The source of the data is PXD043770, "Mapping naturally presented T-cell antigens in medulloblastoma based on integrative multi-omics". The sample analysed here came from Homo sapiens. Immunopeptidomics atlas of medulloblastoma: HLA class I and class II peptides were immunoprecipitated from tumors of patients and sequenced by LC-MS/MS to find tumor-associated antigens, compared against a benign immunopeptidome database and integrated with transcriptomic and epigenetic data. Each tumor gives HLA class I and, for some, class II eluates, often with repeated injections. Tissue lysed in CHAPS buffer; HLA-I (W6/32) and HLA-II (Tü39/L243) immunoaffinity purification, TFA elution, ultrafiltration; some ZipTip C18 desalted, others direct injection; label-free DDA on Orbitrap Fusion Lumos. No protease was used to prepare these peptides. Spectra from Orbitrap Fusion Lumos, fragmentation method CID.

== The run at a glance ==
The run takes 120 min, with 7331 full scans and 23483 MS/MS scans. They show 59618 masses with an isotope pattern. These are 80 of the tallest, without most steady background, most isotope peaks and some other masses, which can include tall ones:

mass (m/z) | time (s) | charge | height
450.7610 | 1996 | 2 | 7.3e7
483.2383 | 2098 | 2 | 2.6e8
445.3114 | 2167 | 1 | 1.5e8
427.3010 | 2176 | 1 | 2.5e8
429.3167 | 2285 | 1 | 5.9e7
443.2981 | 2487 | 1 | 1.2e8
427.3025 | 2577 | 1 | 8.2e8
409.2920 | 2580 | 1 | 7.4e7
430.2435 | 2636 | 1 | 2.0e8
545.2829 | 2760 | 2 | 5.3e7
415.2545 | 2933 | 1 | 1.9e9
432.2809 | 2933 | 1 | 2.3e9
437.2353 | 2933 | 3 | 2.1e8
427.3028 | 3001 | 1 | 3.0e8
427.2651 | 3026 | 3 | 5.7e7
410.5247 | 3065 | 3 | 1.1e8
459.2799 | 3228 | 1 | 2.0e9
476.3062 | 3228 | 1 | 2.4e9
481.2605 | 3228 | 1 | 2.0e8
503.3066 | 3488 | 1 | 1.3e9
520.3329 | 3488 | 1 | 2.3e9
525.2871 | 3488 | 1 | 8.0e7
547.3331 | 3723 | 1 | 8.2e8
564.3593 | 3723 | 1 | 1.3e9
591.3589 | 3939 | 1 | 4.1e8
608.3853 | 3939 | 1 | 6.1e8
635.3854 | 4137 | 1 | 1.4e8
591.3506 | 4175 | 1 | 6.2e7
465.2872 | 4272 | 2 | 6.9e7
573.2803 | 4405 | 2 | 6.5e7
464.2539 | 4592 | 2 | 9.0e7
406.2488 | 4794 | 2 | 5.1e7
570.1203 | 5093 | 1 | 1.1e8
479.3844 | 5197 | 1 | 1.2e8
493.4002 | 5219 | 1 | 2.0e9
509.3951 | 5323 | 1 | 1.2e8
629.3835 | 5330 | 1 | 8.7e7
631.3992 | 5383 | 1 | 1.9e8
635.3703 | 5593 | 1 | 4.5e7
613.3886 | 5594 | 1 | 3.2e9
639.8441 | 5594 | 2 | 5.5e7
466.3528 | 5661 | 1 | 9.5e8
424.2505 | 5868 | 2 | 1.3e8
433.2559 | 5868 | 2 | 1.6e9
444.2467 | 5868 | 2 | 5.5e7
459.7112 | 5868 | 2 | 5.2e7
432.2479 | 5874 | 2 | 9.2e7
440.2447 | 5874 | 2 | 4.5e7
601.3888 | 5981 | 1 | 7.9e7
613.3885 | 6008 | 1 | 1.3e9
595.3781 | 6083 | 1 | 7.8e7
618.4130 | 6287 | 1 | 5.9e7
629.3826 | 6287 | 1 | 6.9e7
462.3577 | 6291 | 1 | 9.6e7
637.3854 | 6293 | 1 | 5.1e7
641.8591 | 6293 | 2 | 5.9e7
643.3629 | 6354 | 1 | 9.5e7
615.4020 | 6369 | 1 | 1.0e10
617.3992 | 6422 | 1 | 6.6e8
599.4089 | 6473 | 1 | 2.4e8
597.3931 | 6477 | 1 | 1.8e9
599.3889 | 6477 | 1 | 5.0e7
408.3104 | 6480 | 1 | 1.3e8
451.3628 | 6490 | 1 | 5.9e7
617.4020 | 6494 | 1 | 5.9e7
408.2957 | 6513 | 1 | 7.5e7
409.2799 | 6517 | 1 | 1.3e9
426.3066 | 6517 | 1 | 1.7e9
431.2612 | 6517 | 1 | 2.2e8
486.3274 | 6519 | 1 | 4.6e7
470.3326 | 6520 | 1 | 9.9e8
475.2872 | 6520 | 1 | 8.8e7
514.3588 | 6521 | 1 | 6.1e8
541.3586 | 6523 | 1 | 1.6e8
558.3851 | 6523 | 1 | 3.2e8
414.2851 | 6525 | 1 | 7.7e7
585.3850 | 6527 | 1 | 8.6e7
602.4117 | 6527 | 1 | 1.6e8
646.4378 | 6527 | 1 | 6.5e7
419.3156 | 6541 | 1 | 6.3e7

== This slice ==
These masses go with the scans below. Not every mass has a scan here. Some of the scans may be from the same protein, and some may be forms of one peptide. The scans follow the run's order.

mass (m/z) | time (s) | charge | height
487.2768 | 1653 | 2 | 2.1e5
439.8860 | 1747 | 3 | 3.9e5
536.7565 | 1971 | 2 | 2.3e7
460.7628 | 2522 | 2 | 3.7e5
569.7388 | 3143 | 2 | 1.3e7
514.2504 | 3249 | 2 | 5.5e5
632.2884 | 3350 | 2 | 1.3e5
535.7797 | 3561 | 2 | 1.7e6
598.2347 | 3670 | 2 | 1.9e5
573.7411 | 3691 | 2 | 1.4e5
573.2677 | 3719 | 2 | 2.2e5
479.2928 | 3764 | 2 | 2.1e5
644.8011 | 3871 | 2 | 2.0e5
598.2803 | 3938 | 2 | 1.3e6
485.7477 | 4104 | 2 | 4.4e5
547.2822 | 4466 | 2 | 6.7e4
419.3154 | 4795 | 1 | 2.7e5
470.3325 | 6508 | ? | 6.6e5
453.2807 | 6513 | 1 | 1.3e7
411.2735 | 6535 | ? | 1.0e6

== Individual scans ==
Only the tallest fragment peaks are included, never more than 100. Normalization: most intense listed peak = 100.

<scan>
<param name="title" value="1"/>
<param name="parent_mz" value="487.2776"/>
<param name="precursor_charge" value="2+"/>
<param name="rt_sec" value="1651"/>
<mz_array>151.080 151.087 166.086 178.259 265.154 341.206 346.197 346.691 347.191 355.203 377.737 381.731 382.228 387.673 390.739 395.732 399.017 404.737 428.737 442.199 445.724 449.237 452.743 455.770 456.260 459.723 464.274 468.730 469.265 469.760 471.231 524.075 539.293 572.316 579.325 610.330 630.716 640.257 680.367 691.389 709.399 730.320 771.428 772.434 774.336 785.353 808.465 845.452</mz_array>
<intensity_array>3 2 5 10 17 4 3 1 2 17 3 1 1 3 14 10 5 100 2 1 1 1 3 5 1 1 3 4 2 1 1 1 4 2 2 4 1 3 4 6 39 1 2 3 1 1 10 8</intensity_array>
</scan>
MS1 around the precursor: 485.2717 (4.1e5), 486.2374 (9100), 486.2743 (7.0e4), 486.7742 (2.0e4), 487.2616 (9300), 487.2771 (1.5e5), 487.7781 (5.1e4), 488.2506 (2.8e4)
Best match: KTATHAVVF (prob. 99%)
Fragment ions: 166.09 y1, 265.15 y2, 572.32 y5, 845.45 y8, 539.29 b5, 610.33 b6, 709.40 b7, 355.20 b7++, 808.47 b8, 404.74 b8++, 691.39 b7-H2O, 346.20 b7-H2O++, 346.69 b7-NH3++, 395.73 b8-H2O++

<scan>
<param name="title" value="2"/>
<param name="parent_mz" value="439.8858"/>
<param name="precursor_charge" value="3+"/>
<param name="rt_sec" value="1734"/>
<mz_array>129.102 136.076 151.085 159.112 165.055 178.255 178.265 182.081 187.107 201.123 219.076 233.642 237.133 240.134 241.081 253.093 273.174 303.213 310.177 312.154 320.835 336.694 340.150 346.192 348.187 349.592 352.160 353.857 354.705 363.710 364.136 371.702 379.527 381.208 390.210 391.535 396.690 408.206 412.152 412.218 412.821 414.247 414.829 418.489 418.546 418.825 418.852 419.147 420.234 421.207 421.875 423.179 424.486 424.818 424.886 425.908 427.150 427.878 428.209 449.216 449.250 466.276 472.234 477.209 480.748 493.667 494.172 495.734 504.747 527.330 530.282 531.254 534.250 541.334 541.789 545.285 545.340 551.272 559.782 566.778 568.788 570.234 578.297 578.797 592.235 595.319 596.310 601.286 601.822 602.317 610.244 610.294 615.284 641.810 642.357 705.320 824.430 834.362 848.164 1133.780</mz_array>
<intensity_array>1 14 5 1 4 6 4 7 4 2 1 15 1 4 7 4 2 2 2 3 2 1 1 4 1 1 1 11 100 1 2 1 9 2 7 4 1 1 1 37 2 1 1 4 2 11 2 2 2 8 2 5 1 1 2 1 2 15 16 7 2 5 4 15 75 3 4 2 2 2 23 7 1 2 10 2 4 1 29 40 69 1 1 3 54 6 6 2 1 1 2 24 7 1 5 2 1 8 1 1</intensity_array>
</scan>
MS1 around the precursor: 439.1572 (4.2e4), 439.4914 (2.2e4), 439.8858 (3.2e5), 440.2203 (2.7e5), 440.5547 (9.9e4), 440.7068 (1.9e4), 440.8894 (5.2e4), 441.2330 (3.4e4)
Best match: EEVHDLERKY (prob. 99%)
Fragment ions: 182.08 y1, 310.18 y2, 466.28 y3, 233.64 y3++, 595.32 y4, 354.71 y5++, 412.22 y6++, 480.75 y7++, 320.84 y7+++, 530.28 y8++, 353.86 y8+++, 610.24 b5, 568.79 b9++, 449.25 y3-NH3, 578.30 y4-NH3, 346.19 y5-NH3++, 472.23 y7-NH3++, 241.08 b2-H2O, 340.15 b3-H2O, 477.21 b4-H2O, 592.24 b5-H2O, 705.32 b6-H2O, 834.36 b7-H2O, 495.73 b8-H2O++, 559.78 b9-H2O++, 237.13 int(VH), 253.09 int(HD), 352.16 int(VHD), 414.25 int(ERK), 527.33 int(LERK), 136.08 imm(Y)

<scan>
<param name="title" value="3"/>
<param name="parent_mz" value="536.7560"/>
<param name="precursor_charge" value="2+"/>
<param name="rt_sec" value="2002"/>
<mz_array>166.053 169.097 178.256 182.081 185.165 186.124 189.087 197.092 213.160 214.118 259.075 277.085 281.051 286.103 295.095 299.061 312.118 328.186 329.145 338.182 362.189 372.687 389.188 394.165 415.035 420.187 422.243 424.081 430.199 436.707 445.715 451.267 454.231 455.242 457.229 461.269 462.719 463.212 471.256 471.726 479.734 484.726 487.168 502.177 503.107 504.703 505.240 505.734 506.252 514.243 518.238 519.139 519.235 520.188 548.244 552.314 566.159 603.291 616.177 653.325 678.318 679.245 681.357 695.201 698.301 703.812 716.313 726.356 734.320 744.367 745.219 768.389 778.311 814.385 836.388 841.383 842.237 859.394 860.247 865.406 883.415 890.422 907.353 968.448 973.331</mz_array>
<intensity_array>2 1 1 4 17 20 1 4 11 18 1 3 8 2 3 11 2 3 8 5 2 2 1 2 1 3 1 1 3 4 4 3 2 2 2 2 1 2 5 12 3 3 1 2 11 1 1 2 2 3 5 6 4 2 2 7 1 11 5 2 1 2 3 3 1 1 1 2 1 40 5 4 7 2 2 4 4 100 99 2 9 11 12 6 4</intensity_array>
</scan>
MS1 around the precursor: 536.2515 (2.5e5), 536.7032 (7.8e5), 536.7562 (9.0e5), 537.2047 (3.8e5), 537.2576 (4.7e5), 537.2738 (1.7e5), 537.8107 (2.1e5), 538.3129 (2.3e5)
Best match: NVDPVQHTY (prob. 99%)
Fragment ions: 182.08 y1, 420.19 y3, 548.24 y4, 744.37 y6, 372.69 y6++, 859.39 y7, 430.20 y7++, 479.73 y8++, 214.12 b2, 329.15 b3, 653.33 b6, 726.36 y6-H2O, 841.38 y7-H2O, 197.09 b2-NH3, 312.12 b3-NH3, 186.12 a2

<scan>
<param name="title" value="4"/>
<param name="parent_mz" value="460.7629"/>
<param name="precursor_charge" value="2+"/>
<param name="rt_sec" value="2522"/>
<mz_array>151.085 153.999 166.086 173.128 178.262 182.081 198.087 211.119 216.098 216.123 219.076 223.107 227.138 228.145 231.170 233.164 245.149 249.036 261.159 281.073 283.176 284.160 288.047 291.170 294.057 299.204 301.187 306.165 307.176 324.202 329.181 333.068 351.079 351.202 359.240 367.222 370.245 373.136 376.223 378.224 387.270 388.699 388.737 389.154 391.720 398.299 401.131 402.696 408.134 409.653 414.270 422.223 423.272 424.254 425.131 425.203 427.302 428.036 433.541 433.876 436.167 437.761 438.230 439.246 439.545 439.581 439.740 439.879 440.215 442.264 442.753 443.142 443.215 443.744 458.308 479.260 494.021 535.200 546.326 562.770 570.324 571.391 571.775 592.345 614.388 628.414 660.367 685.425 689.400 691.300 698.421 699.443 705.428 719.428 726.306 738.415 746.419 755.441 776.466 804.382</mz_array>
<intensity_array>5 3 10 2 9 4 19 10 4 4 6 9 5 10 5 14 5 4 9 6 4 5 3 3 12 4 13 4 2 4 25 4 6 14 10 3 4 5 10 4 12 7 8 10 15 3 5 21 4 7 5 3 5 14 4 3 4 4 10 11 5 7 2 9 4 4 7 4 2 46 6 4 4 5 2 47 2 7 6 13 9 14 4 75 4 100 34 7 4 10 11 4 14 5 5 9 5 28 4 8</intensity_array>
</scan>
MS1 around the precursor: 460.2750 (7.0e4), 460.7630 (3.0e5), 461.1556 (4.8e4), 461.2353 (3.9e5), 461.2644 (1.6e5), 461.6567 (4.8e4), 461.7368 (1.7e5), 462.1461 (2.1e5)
Best match: GSALIQKGF (prob. 99%)
Fragment ions: 166.09 y1, 223.11 y2, 351.20 y3, 479.26 y4, 592.35 y5, 705.43 y6, 776.47 y7, 388.74 y7++, 216.10 b3, 329.18 b4, 442.26 b5, 570.32 b6, 698.42 b7, 755.44 b8, 378.22 b8++, 198.09 b3-H2O, 424.25 b5-H2O, 738.42 b8-NH3, 301.19 a4, 414.27 a5, 370.25 int(IQK)

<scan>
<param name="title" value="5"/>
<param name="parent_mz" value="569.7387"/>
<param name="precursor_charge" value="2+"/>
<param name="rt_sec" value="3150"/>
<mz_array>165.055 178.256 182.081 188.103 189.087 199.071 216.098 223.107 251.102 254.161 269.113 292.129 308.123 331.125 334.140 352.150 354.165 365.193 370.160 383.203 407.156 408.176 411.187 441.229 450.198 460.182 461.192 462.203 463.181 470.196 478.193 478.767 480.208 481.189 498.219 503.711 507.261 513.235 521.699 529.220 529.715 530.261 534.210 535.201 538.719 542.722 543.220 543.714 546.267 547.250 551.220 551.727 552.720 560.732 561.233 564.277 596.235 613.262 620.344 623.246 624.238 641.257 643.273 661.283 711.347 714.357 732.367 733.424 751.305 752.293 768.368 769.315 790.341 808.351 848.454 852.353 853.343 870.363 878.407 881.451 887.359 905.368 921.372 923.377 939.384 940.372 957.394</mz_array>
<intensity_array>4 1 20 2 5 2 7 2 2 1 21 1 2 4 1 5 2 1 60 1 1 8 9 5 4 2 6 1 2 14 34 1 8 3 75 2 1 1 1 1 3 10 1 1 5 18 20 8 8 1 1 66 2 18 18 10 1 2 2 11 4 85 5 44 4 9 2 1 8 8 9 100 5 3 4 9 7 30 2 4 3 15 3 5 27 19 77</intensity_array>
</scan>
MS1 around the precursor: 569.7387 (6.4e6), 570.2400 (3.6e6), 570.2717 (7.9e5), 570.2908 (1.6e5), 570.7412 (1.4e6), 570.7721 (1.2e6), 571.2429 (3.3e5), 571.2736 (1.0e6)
Best match: NTDFYQTSY (prob. 99%)
Fragment ions: 182.08 y1, 269.11 y2, 370.16 y3, 498.22 y4, 661.28 y5, 808.35 y6, 923.38 y7, 216.10 b2, 331.13 b3, 478.19 b4, 641.26 b5, 769.32 b6, 870.36 b7, 957.39 b8, 251.10 y2-H2O, 352.15 y3-H2O, 480.21 y4-H2O, 481.19 y4-NH3, 643.27 y5-H2O, 790.34 y6-H2O, 905.37 y7-H2O, 199.07 b2-NH3, 460.18 b4-H2O, 623.25 b5-H2O, 751.31 b6-H2O, 752.29 b6-NH3, 852.35 b7-H2O, 853.34 b7-NH3, 939.38 b8-H2O, 940.37 b8-NH3, 188.10 a2, 450.20 a4, 613.26 a5, 560.73 precursor-H2O++, 189.09 int(TS), 561.23 precursor-H2O++ isotope
Probable second peptide in the scan: YQDLLNVKM(ox)/2 at m/z 570.29, with 292.13 b2, 407.16 b3, 507.26 y4, 620.34 y5, 733.42 y6, 848.45 y7

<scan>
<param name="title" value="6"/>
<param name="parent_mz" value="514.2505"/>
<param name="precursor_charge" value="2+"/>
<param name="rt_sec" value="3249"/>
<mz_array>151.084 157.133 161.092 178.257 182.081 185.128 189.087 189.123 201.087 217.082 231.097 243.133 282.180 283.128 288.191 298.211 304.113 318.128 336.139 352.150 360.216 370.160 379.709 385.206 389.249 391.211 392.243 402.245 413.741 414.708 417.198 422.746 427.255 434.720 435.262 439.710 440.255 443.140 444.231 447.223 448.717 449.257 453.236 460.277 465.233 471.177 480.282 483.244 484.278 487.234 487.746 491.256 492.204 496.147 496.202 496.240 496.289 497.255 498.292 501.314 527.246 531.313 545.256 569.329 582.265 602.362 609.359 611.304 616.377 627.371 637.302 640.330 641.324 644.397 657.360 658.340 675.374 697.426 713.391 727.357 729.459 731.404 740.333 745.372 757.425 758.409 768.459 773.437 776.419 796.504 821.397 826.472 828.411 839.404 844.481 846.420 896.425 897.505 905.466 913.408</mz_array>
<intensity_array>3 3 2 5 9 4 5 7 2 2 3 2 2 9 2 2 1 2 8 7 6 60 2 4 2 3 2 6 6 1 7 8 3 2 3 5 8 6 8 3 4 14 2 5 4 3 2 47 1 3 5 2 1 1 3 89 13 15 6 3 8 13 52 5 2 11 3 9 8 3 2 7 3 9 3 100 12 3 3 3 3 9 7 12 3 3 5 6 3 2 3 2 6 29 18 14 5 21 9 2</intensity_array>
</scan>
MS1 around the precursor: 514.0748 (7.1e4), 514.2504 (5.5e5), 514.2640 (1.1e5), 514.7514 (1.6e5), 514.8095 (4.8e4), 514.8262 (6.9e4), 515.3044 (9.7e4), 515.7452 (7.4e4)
Best match: TSDLQLSTY (prob. 99%)
Fragment ions: 182.08 y1, 283.13 y2, 370.16 y3, 483.24 y4, 611.30 y5, 189.09 b2, 304.11 b3, 417.20 b4, 545.26 b5, 658.34 b6, 745.37 b7, 846.42 b8, 352.15 y3-H2O, 465.23 y4-H2O, 821.40 y7-H2O, 527.25 b5-H2O, 640.33 b6-H2O, 727.36 b7-H2O, 828.41 b8-H2O, 161.09 a2

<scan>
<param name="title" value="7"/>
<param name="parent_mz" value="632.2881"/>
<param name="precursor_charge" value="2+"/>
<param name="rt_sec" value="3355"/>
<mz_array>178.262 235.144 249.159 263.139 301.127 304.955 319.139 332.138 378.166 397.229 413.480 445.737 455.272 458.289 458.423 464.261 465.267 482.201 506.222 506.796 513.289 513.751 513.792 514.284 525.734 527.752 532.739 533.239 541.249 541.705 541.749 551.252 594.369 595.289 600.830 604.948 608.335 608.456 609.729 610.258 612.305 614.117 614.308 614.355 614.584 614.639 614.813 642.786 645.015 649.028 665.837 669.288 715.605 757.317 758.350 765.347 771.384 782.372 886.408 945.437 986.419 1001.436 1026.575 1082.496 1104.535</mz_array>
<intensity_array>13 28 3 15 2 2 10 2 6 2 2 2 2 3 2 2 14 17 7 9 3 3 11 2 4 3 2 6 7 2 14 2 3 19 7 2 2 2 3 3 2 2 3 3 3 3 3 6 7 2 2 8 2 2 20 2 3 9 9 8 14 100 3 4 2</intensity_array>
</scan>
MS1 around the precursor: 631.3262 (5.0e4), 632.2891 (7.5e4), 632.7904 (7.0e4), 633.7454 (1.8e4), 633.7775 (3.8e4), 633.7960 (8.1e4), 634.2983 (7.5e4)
Best match: YVDQYLYHY (prob. 99%)
Fragment ions: 319.14 y2, 482.20 y3, 595.29 y4, 758.35 y5, 886.41 y6, 1001.44 y7, 263.14 b2, 378.17 b3, 506.22 b4, 669.29 b5, 782.37 b6, 945.44 b7, 1082.50 b8, 541.75 b8++, 301.13 y2-H2O, 765.35 b6-NH3, 533.24 b8-NH3++, 235.14 a2

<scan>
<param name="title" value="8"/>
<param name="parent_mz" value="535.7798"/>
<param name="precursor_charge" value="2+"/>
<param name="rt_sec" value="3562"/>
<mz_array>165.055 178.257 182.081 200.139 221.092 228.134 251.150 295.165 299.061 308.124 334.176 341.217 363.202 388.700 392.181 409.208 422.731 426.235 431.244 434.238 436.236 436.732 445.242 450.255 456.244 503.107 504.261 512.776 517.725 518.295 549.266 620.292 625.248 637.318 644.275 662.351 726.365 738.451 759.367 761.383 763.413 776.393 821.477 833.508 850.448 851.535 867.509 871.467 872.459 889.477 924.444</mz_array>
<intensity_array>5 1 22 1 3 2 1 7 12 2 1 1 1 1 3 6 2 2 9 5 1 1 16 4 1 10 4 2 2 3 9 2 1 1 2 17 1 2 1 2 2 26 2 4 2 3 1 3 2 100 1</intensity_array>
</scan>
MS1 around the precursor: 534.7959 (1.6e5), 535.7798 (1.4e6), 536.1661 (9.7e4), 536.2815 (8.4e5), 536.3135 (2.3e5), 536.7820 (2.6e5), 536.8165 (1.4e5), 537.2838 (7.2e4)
Best match: KSFADINLY (prob. 99%)
Fragment ions: 182.08 y1, 295.17 y2, 409.21 y3, 637.32 y5, 363.20 b3, 434.24 b4, 549.27 b5, 662.35 b6, 776.39 b7, 388.70 b7++, 889.48 b8, 445.24 b8++, 392.18 y3-NH3, 620.29 y5-NH3, 924.44 y8-H2O, 759.37 b7-NH3, 871.47 b8-H2O, 872.46 b8-NH3, 436.24 b8-H2O++, 436.73 b8-NH3++, 200.14 int(IN-CO), 228.13 int(IN), 341.22 int(INL), 456.24 int(DINL)

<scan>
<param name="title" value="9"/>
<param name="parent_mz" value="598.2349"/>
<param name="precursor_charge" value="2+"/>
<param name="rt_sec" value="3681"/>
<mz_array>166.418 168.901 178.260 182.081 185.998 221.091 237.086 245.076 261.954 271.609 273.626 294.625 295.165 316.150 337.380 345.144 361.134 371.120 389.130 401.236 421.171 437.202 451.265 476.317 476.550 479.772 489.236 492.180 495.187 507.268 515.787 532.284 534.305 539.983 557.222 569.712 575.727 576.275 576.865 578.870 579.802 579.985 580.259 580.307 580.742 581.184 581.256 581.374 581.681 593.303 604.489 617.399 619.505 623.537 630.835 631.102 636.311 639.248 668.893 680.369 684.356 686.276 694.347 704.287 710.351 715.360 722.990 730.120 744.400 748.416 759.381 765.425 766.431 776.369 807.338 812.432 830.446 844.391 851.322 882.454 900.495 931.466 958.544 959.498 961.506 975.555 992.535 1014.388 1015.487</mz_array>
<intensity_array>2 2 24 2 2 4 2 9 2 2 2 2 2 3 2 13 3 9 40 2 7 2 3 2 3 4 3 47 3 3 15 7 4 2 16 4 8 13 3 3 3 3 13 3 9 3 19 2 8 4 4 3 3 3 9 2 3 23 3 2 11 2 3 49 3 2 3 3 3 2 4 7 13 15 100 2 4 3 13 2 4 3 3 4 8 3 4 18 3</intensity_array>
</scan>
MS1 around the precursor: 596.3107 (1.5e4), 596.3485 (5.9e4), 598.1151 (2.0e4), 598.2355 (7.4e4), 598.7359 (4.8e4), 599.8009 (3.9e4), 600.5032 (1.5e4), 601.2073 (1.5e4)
Best match: GSDEPAFM(ox)YY (prob. 99%)
Fragment ions: 182.08 y1, 345.14 y2, 492.18 y3, 639.25 y4, 807.34 y6, 389.13 b4, 557.22 b6, 704.29 b7, 851.32 b8, 1014.39 b9, 371.12 b4-H2O, 686.28 b7-H2O, 361.13 a4, 245.08 int(DE)

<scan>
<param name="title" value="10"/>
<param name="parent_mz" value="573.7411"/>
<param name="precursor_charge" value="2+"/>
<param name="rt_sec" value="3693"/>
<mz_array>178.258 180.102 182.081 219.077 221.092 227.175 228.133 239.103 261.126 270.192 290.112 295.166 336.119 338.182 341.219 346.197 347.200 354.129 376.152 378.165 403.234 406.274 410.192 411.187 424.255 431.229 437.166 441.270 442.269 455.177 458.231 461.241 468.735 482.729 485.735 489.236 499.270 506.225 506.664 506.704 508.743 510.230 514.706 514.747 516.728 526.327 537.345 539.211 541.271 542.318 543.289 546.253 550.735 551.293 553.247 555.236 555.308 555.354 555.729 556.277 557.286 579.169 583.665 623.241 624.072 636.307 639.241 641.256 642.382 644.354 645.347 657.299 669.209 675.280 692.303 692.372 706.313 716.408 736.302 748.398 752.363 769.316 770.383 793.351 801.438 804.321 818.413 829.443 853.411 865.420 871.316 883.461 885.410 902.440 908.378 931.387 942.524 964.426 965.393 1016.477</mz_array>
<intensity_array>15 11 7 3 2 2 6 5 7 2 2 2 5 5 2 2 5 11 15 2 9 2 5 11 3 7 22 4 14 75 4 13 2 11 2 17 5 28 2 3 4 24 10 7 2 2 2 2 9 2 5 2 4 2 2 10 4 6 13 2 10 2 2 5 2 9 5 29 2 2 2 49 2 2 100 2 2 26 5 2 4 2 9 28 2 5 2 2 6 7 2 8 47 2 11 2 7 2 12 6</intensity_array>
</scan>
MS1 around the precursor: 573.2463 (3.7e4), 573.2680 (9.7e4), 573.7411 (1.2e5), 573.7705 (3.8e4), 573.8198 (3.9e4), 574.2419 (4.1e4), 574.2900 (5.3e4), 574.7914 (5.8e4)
Best match: FTEQWTDGY (prob. 99%)
Fragment ions: 182.08 y1, 239.10 y2, 354.13 y3, 455.18 y4, 641.26 y5, 769.32 y6, 378.17 b3, 506.23 b4, 692.30 b5, 793.35 b6, 908.38 b7, 965.39 b8, 221.09 y2-H2O, 336.12 y3-H2O, 437.17 y4-H2O, 623.24 y5-H2O, 675.28 b5-NH3
Probable second peptide in the scan: LM(ox)DIFGDRY/2 at m/z 573.27, with 261.13 b2, 338.18 y2, 376.15 b3, 489.24 b4, 510.23 y4, 636.31 b5, 657.30 y5, 770.38 y6, 885.41 y7

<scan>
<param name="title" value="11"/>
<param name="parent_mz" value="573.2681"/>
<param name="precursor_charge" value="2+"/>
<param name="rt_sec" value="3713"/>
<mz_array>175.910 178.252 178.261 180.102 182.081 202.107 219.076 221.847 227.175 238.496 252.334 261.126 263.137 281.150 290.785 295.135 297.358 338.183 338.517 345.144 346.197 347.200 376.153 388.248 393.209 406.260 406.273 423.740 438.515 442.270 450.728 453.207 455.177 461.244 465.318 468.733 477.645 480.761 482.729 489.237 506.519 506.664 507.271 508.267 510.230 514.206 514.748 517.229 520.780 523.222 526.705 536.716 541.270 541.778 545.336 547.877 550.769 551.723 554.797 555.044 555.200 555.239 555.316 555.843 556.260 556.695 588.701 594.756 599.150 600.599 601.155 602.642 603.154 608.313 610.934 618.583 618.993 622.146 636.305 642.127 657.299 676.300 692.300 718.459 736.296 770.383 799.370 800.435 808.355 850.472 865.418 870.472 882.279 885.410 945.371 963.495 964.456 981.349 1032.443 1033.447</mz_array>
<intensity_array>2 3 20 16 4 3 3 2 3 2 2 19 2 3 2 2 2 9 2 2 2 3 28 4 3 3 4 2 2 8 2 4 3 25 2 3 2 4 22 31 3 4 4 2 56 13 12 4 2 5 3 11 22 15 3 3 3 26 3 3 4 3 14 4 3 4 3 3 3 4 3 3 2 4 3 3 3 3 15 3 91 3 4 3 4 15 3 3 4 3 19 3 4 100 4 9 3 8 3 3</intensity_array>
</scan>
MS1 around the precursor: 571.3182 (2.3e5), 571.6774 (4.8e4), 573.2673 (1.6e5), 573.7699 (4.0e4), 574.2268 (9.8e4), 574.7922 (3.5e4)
Best match: LM(ox)DIFGDRY (prob. 99%)
Fragment ions: 182.08 y1, 338.18 y2, 453.21 y3, 510.23 y4, 657.30 y5, 770.38 y6, 885.41 y7, 1032.44 y8, 261.13 b2, 376.15 b3, 489.24 b4, 636.31 b5, 808.36 b7, 964.46 b8, 482.73 b8++, 461.24 a4, 608.31 a5, 541.27 precursor-CH4SO++, 523.22 int(M(ox)DIF), 1033.45 y8 isotope

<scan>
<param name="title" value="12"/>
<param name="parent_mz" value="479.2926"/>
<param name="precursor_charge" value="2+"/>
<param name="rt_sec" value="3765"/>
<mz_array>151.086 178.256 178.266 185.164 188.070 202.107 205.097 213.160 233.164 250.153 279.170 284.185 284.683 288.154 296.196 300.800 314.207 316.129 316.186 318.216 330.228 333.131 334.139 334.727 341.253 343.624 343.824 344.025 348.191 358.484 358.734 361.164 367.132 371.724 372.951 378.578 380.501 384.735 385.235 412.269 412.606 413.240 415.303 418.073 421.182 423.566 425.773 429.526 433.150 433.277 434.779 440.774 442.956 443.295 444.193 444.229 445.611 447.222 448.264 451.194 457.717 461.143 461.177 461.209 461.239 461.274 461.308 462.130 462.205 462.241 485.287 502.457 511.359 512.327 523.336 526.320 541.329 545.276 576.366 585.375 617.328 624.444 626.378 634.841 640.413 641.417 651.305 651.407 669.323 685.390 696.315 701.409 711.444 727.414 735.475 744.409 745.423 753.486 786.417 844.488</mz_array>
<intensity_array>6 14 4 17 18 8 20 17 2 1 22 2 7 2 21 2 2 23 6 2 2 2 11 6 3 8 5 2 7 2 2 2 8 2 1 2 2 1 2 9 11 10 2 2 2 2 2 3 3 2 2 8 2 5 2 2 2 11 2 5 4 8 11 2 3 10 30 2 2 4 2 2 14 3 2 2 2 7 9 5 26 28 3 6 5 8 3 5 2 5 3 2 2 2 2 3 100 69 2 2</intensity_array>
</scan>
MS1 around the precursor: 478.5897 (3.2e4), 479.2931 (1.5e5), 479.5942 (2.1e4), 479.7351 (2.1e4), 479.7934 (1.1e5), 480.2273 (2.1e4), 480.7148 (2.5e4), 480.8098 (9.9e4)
Best match: IVKVAIEW (prob. 99%)
Fragment ions: 205.10 y1, 334.14 y2, 447.22 y3, 617.33 y5, 745.42 y6, 844.49 y7, 213.16 b2, 341.25 b3, 511.36 b5, 624.44 b6, 753.49 b7, 316.13 y2-H2O, 727.41 y6-H2O, 735.48 b7-H2O, 185.16 a2, 413.24 int(VAIE)

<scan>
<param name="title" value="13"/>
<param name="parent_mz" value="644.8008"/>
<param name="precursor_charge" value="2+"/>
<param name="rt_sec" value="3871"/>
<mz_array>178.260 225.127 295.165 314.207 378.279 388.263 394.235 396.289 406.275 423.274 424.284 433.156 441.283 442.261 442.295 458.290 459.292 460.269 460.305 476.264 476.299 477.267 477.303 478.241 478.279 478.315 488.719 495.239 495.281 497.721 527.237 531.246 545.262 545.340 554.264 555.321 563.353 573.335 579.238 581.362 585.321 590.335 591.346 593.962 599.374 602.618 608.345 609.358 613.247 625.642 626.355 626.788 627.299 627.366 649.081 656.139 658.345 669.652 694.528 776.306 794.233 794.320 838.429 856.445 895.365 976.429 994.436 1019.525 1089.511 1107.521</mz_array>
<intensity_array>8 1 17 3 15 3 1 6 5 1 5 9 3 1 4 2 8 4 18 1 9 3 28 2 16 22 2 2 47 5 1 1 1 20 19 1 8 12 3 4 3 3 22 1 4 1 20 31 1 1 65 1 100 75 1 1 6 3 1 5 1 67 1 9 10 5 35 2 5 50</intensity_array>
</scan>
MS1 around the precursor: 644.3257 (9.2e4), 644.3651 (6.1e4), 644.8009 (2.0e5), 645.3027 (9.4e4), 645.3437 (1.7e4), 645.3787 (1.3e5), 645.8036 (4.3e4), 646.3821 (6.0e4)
Best match: TSEDPTYTVLY (prob. 99%)
Fragment ions: 295.17 y2, 394.24 y3, 495.28 y4, 658.35 y5, 856.45 y7, 433.16 b4, 794.32 b7, 895.37 b8, 994.44 b9, 1107.52 b10, 477.27 y4-H2O, 838.43 y7-H2O, 613.25 b6-H2O, 776.31 b7-H2O, 976.43 b9-H2O, 1089.51 b10-H2O, 314.21 int(TVL)

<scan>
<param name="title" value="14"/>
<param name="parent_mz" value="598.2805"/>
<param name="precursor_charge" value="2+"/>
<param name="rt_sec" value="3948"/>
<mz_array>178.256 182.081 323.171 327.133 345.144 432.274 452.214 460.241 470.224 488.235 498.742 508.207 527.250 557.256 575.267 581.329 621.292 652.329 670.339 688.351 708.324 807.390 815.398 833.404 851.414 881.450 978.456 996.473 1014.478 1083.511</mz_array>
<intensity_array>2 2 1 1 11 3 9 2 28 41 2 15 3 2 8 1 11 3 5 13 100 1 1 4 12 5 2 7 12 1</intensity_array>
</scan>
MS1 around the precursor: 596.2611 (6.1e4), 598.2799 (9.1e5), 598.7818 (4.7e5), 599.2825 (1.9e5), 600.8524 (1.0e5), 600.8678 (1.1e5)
Best match: ATESVSLYYY (prob. 99%)
Fragment ions: 182.08 y1, 345.14 y2, 508.21 y3, 621.29 y4, 708.32 y5, 807.39 y6, 488.24 b5, 575.27 b6, 688.35 b7, 851.41 b8, 1014.48 b9, 327.13 y2-H2O, 470.22 b5-H2O, 557.26 b6-H2O, 670.34 b7-H2O, 833.40 b8-H2O, 996.47 b9-H2O, 460.24 a5, 527.25 int(SLYY)

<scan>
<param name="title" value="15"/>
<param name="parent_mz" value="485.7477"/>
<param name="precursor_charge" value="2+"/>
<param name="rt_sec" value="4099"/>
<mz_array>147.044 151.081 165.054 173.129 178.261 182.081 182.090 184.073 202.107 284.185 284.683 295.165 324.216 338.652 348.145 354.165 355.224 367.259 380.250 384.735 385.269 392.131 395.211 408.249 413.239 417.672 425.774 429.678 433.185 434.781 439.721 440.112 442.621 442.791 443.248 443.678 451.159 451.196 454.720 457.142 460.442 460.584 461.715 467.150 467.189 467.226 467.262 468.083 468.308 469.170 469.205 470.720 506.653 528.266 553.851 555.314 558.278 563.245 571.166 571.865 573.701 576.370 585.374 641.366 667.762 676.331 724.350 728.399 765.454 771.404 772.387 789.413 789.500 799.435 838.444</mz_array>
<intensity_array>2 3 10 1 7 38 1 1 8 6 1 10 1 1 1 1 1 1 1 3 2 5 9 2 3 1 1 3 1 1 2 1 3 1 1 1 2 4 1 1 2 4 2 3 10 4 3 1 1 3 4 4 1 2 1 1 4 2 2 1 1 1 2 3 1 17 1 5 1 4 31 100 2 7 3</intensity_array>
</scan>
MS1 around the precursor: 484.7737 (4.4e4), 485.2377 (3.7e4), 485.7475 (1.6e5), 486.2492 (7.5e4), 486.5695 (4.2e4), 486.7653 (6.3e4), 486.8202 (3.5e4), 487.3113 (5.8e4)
Best match: FVDSNLLY (prob. 85%) / other (prob. 15%)
Fragment ions: 182.08 y1, 295.17 y2, 408.25 y3, 724.35 y6, 563.25 b5, 676.33 b6, 789.41 b7, 771.40 b7-H2O, 772.39 b7-NH3
Probable second peptide in the scan: GLASFKSFL/2 at m/z 485.27, with 641.37 y5, 728.40 y6, 799.44 y7, 838.44 b8

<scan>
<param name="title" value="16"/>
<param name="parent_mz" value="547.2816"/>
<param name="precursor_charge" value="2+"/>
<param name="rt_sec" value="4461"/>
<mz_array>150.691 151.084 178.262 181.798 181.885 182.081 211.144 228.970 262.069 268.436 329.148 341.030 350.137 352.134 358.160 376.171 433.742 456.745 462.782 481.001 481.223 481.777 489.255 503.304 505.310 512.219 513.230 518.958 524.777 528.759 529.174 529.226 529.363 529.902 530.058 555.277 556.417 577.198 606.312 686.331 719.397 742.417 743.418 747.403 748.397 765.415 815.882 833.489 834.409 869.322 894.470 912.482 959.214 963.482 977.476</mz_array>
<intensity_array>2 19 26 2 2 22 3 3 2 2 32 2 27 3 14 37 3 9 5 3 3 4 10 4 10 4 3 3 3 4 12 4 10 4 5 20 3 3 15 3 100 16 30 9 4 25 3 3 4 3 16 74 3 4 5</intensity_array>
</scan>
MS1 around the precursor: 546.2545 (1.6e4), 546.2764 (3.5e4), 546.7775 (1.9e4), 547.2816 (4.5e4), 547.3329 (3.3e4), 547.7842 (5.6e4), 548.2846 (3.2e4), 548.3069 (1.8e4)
Best match: PLDQTPLFY (prob. 80%) / other (prob. 20%)
Fragment ions: 182.08 y1, 329.15 y2, 211.14 b2, 555.28 b5, 765.42 b7, 912.48 b8, 747.40 b7-H2O, 894.47 b8-H2O

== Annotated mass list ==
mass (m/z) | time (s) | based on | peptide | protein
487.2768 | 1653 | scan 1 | KTATHAVVF | ACOX3
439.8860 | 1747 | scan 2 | EEVHDLERKY | NAP1L1 (or a close relative)
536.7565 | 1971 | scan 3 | NVDPVQHTY | AGRN
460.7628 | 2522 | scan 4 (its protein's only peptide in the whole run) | GSALIQKGF | ACSL1 (rests on one peptide)
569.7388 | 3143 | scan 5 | NTDFYQTSY | YIPF5
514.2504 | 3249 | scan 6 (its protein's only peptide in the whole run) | TSDLQLSTY | ATP6AP1 (rests on one peptide)
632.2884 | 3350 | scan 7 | YVDQYLYHY | OCLN
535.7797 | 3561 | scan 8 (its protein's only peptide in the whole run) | KSFADINLY | NRAS (rests on one peptide)
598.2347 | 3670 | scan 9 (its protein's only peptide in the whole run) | GSDEPAFM(ox)YY | AZIN1 (rests on one peptide)
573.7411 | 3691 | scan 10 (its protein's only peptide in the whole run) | FTEQWTDGY | TLK2 (rests on one peptide)
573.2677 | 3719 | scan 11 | LM(ox)DIFGDRY | GIMAP4
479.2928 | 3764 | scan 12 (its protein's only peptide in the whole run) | IVKVAIEW | ELMO1 (or a close relative) (rests on one peptide)
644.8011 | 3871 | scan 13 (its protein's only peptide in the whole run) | TSEDPTYTVLY | FAM43A (rests on one peptide)
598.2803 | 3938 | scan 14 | ATESVSLYYY | TRAM1
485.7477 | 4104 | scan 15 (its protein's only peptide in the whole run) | FVDSNLLY | DEPTOR (rests on one peptide)
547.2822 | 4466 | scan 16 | PLDQTPLFY (uncertain) | MARCHF6, if the peptide is right
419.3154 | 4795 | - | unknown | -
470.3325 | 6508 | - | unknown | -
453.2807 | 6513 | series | probably an ethoxylated polymer, in a series 44.026 Da apart in neutral mass | -
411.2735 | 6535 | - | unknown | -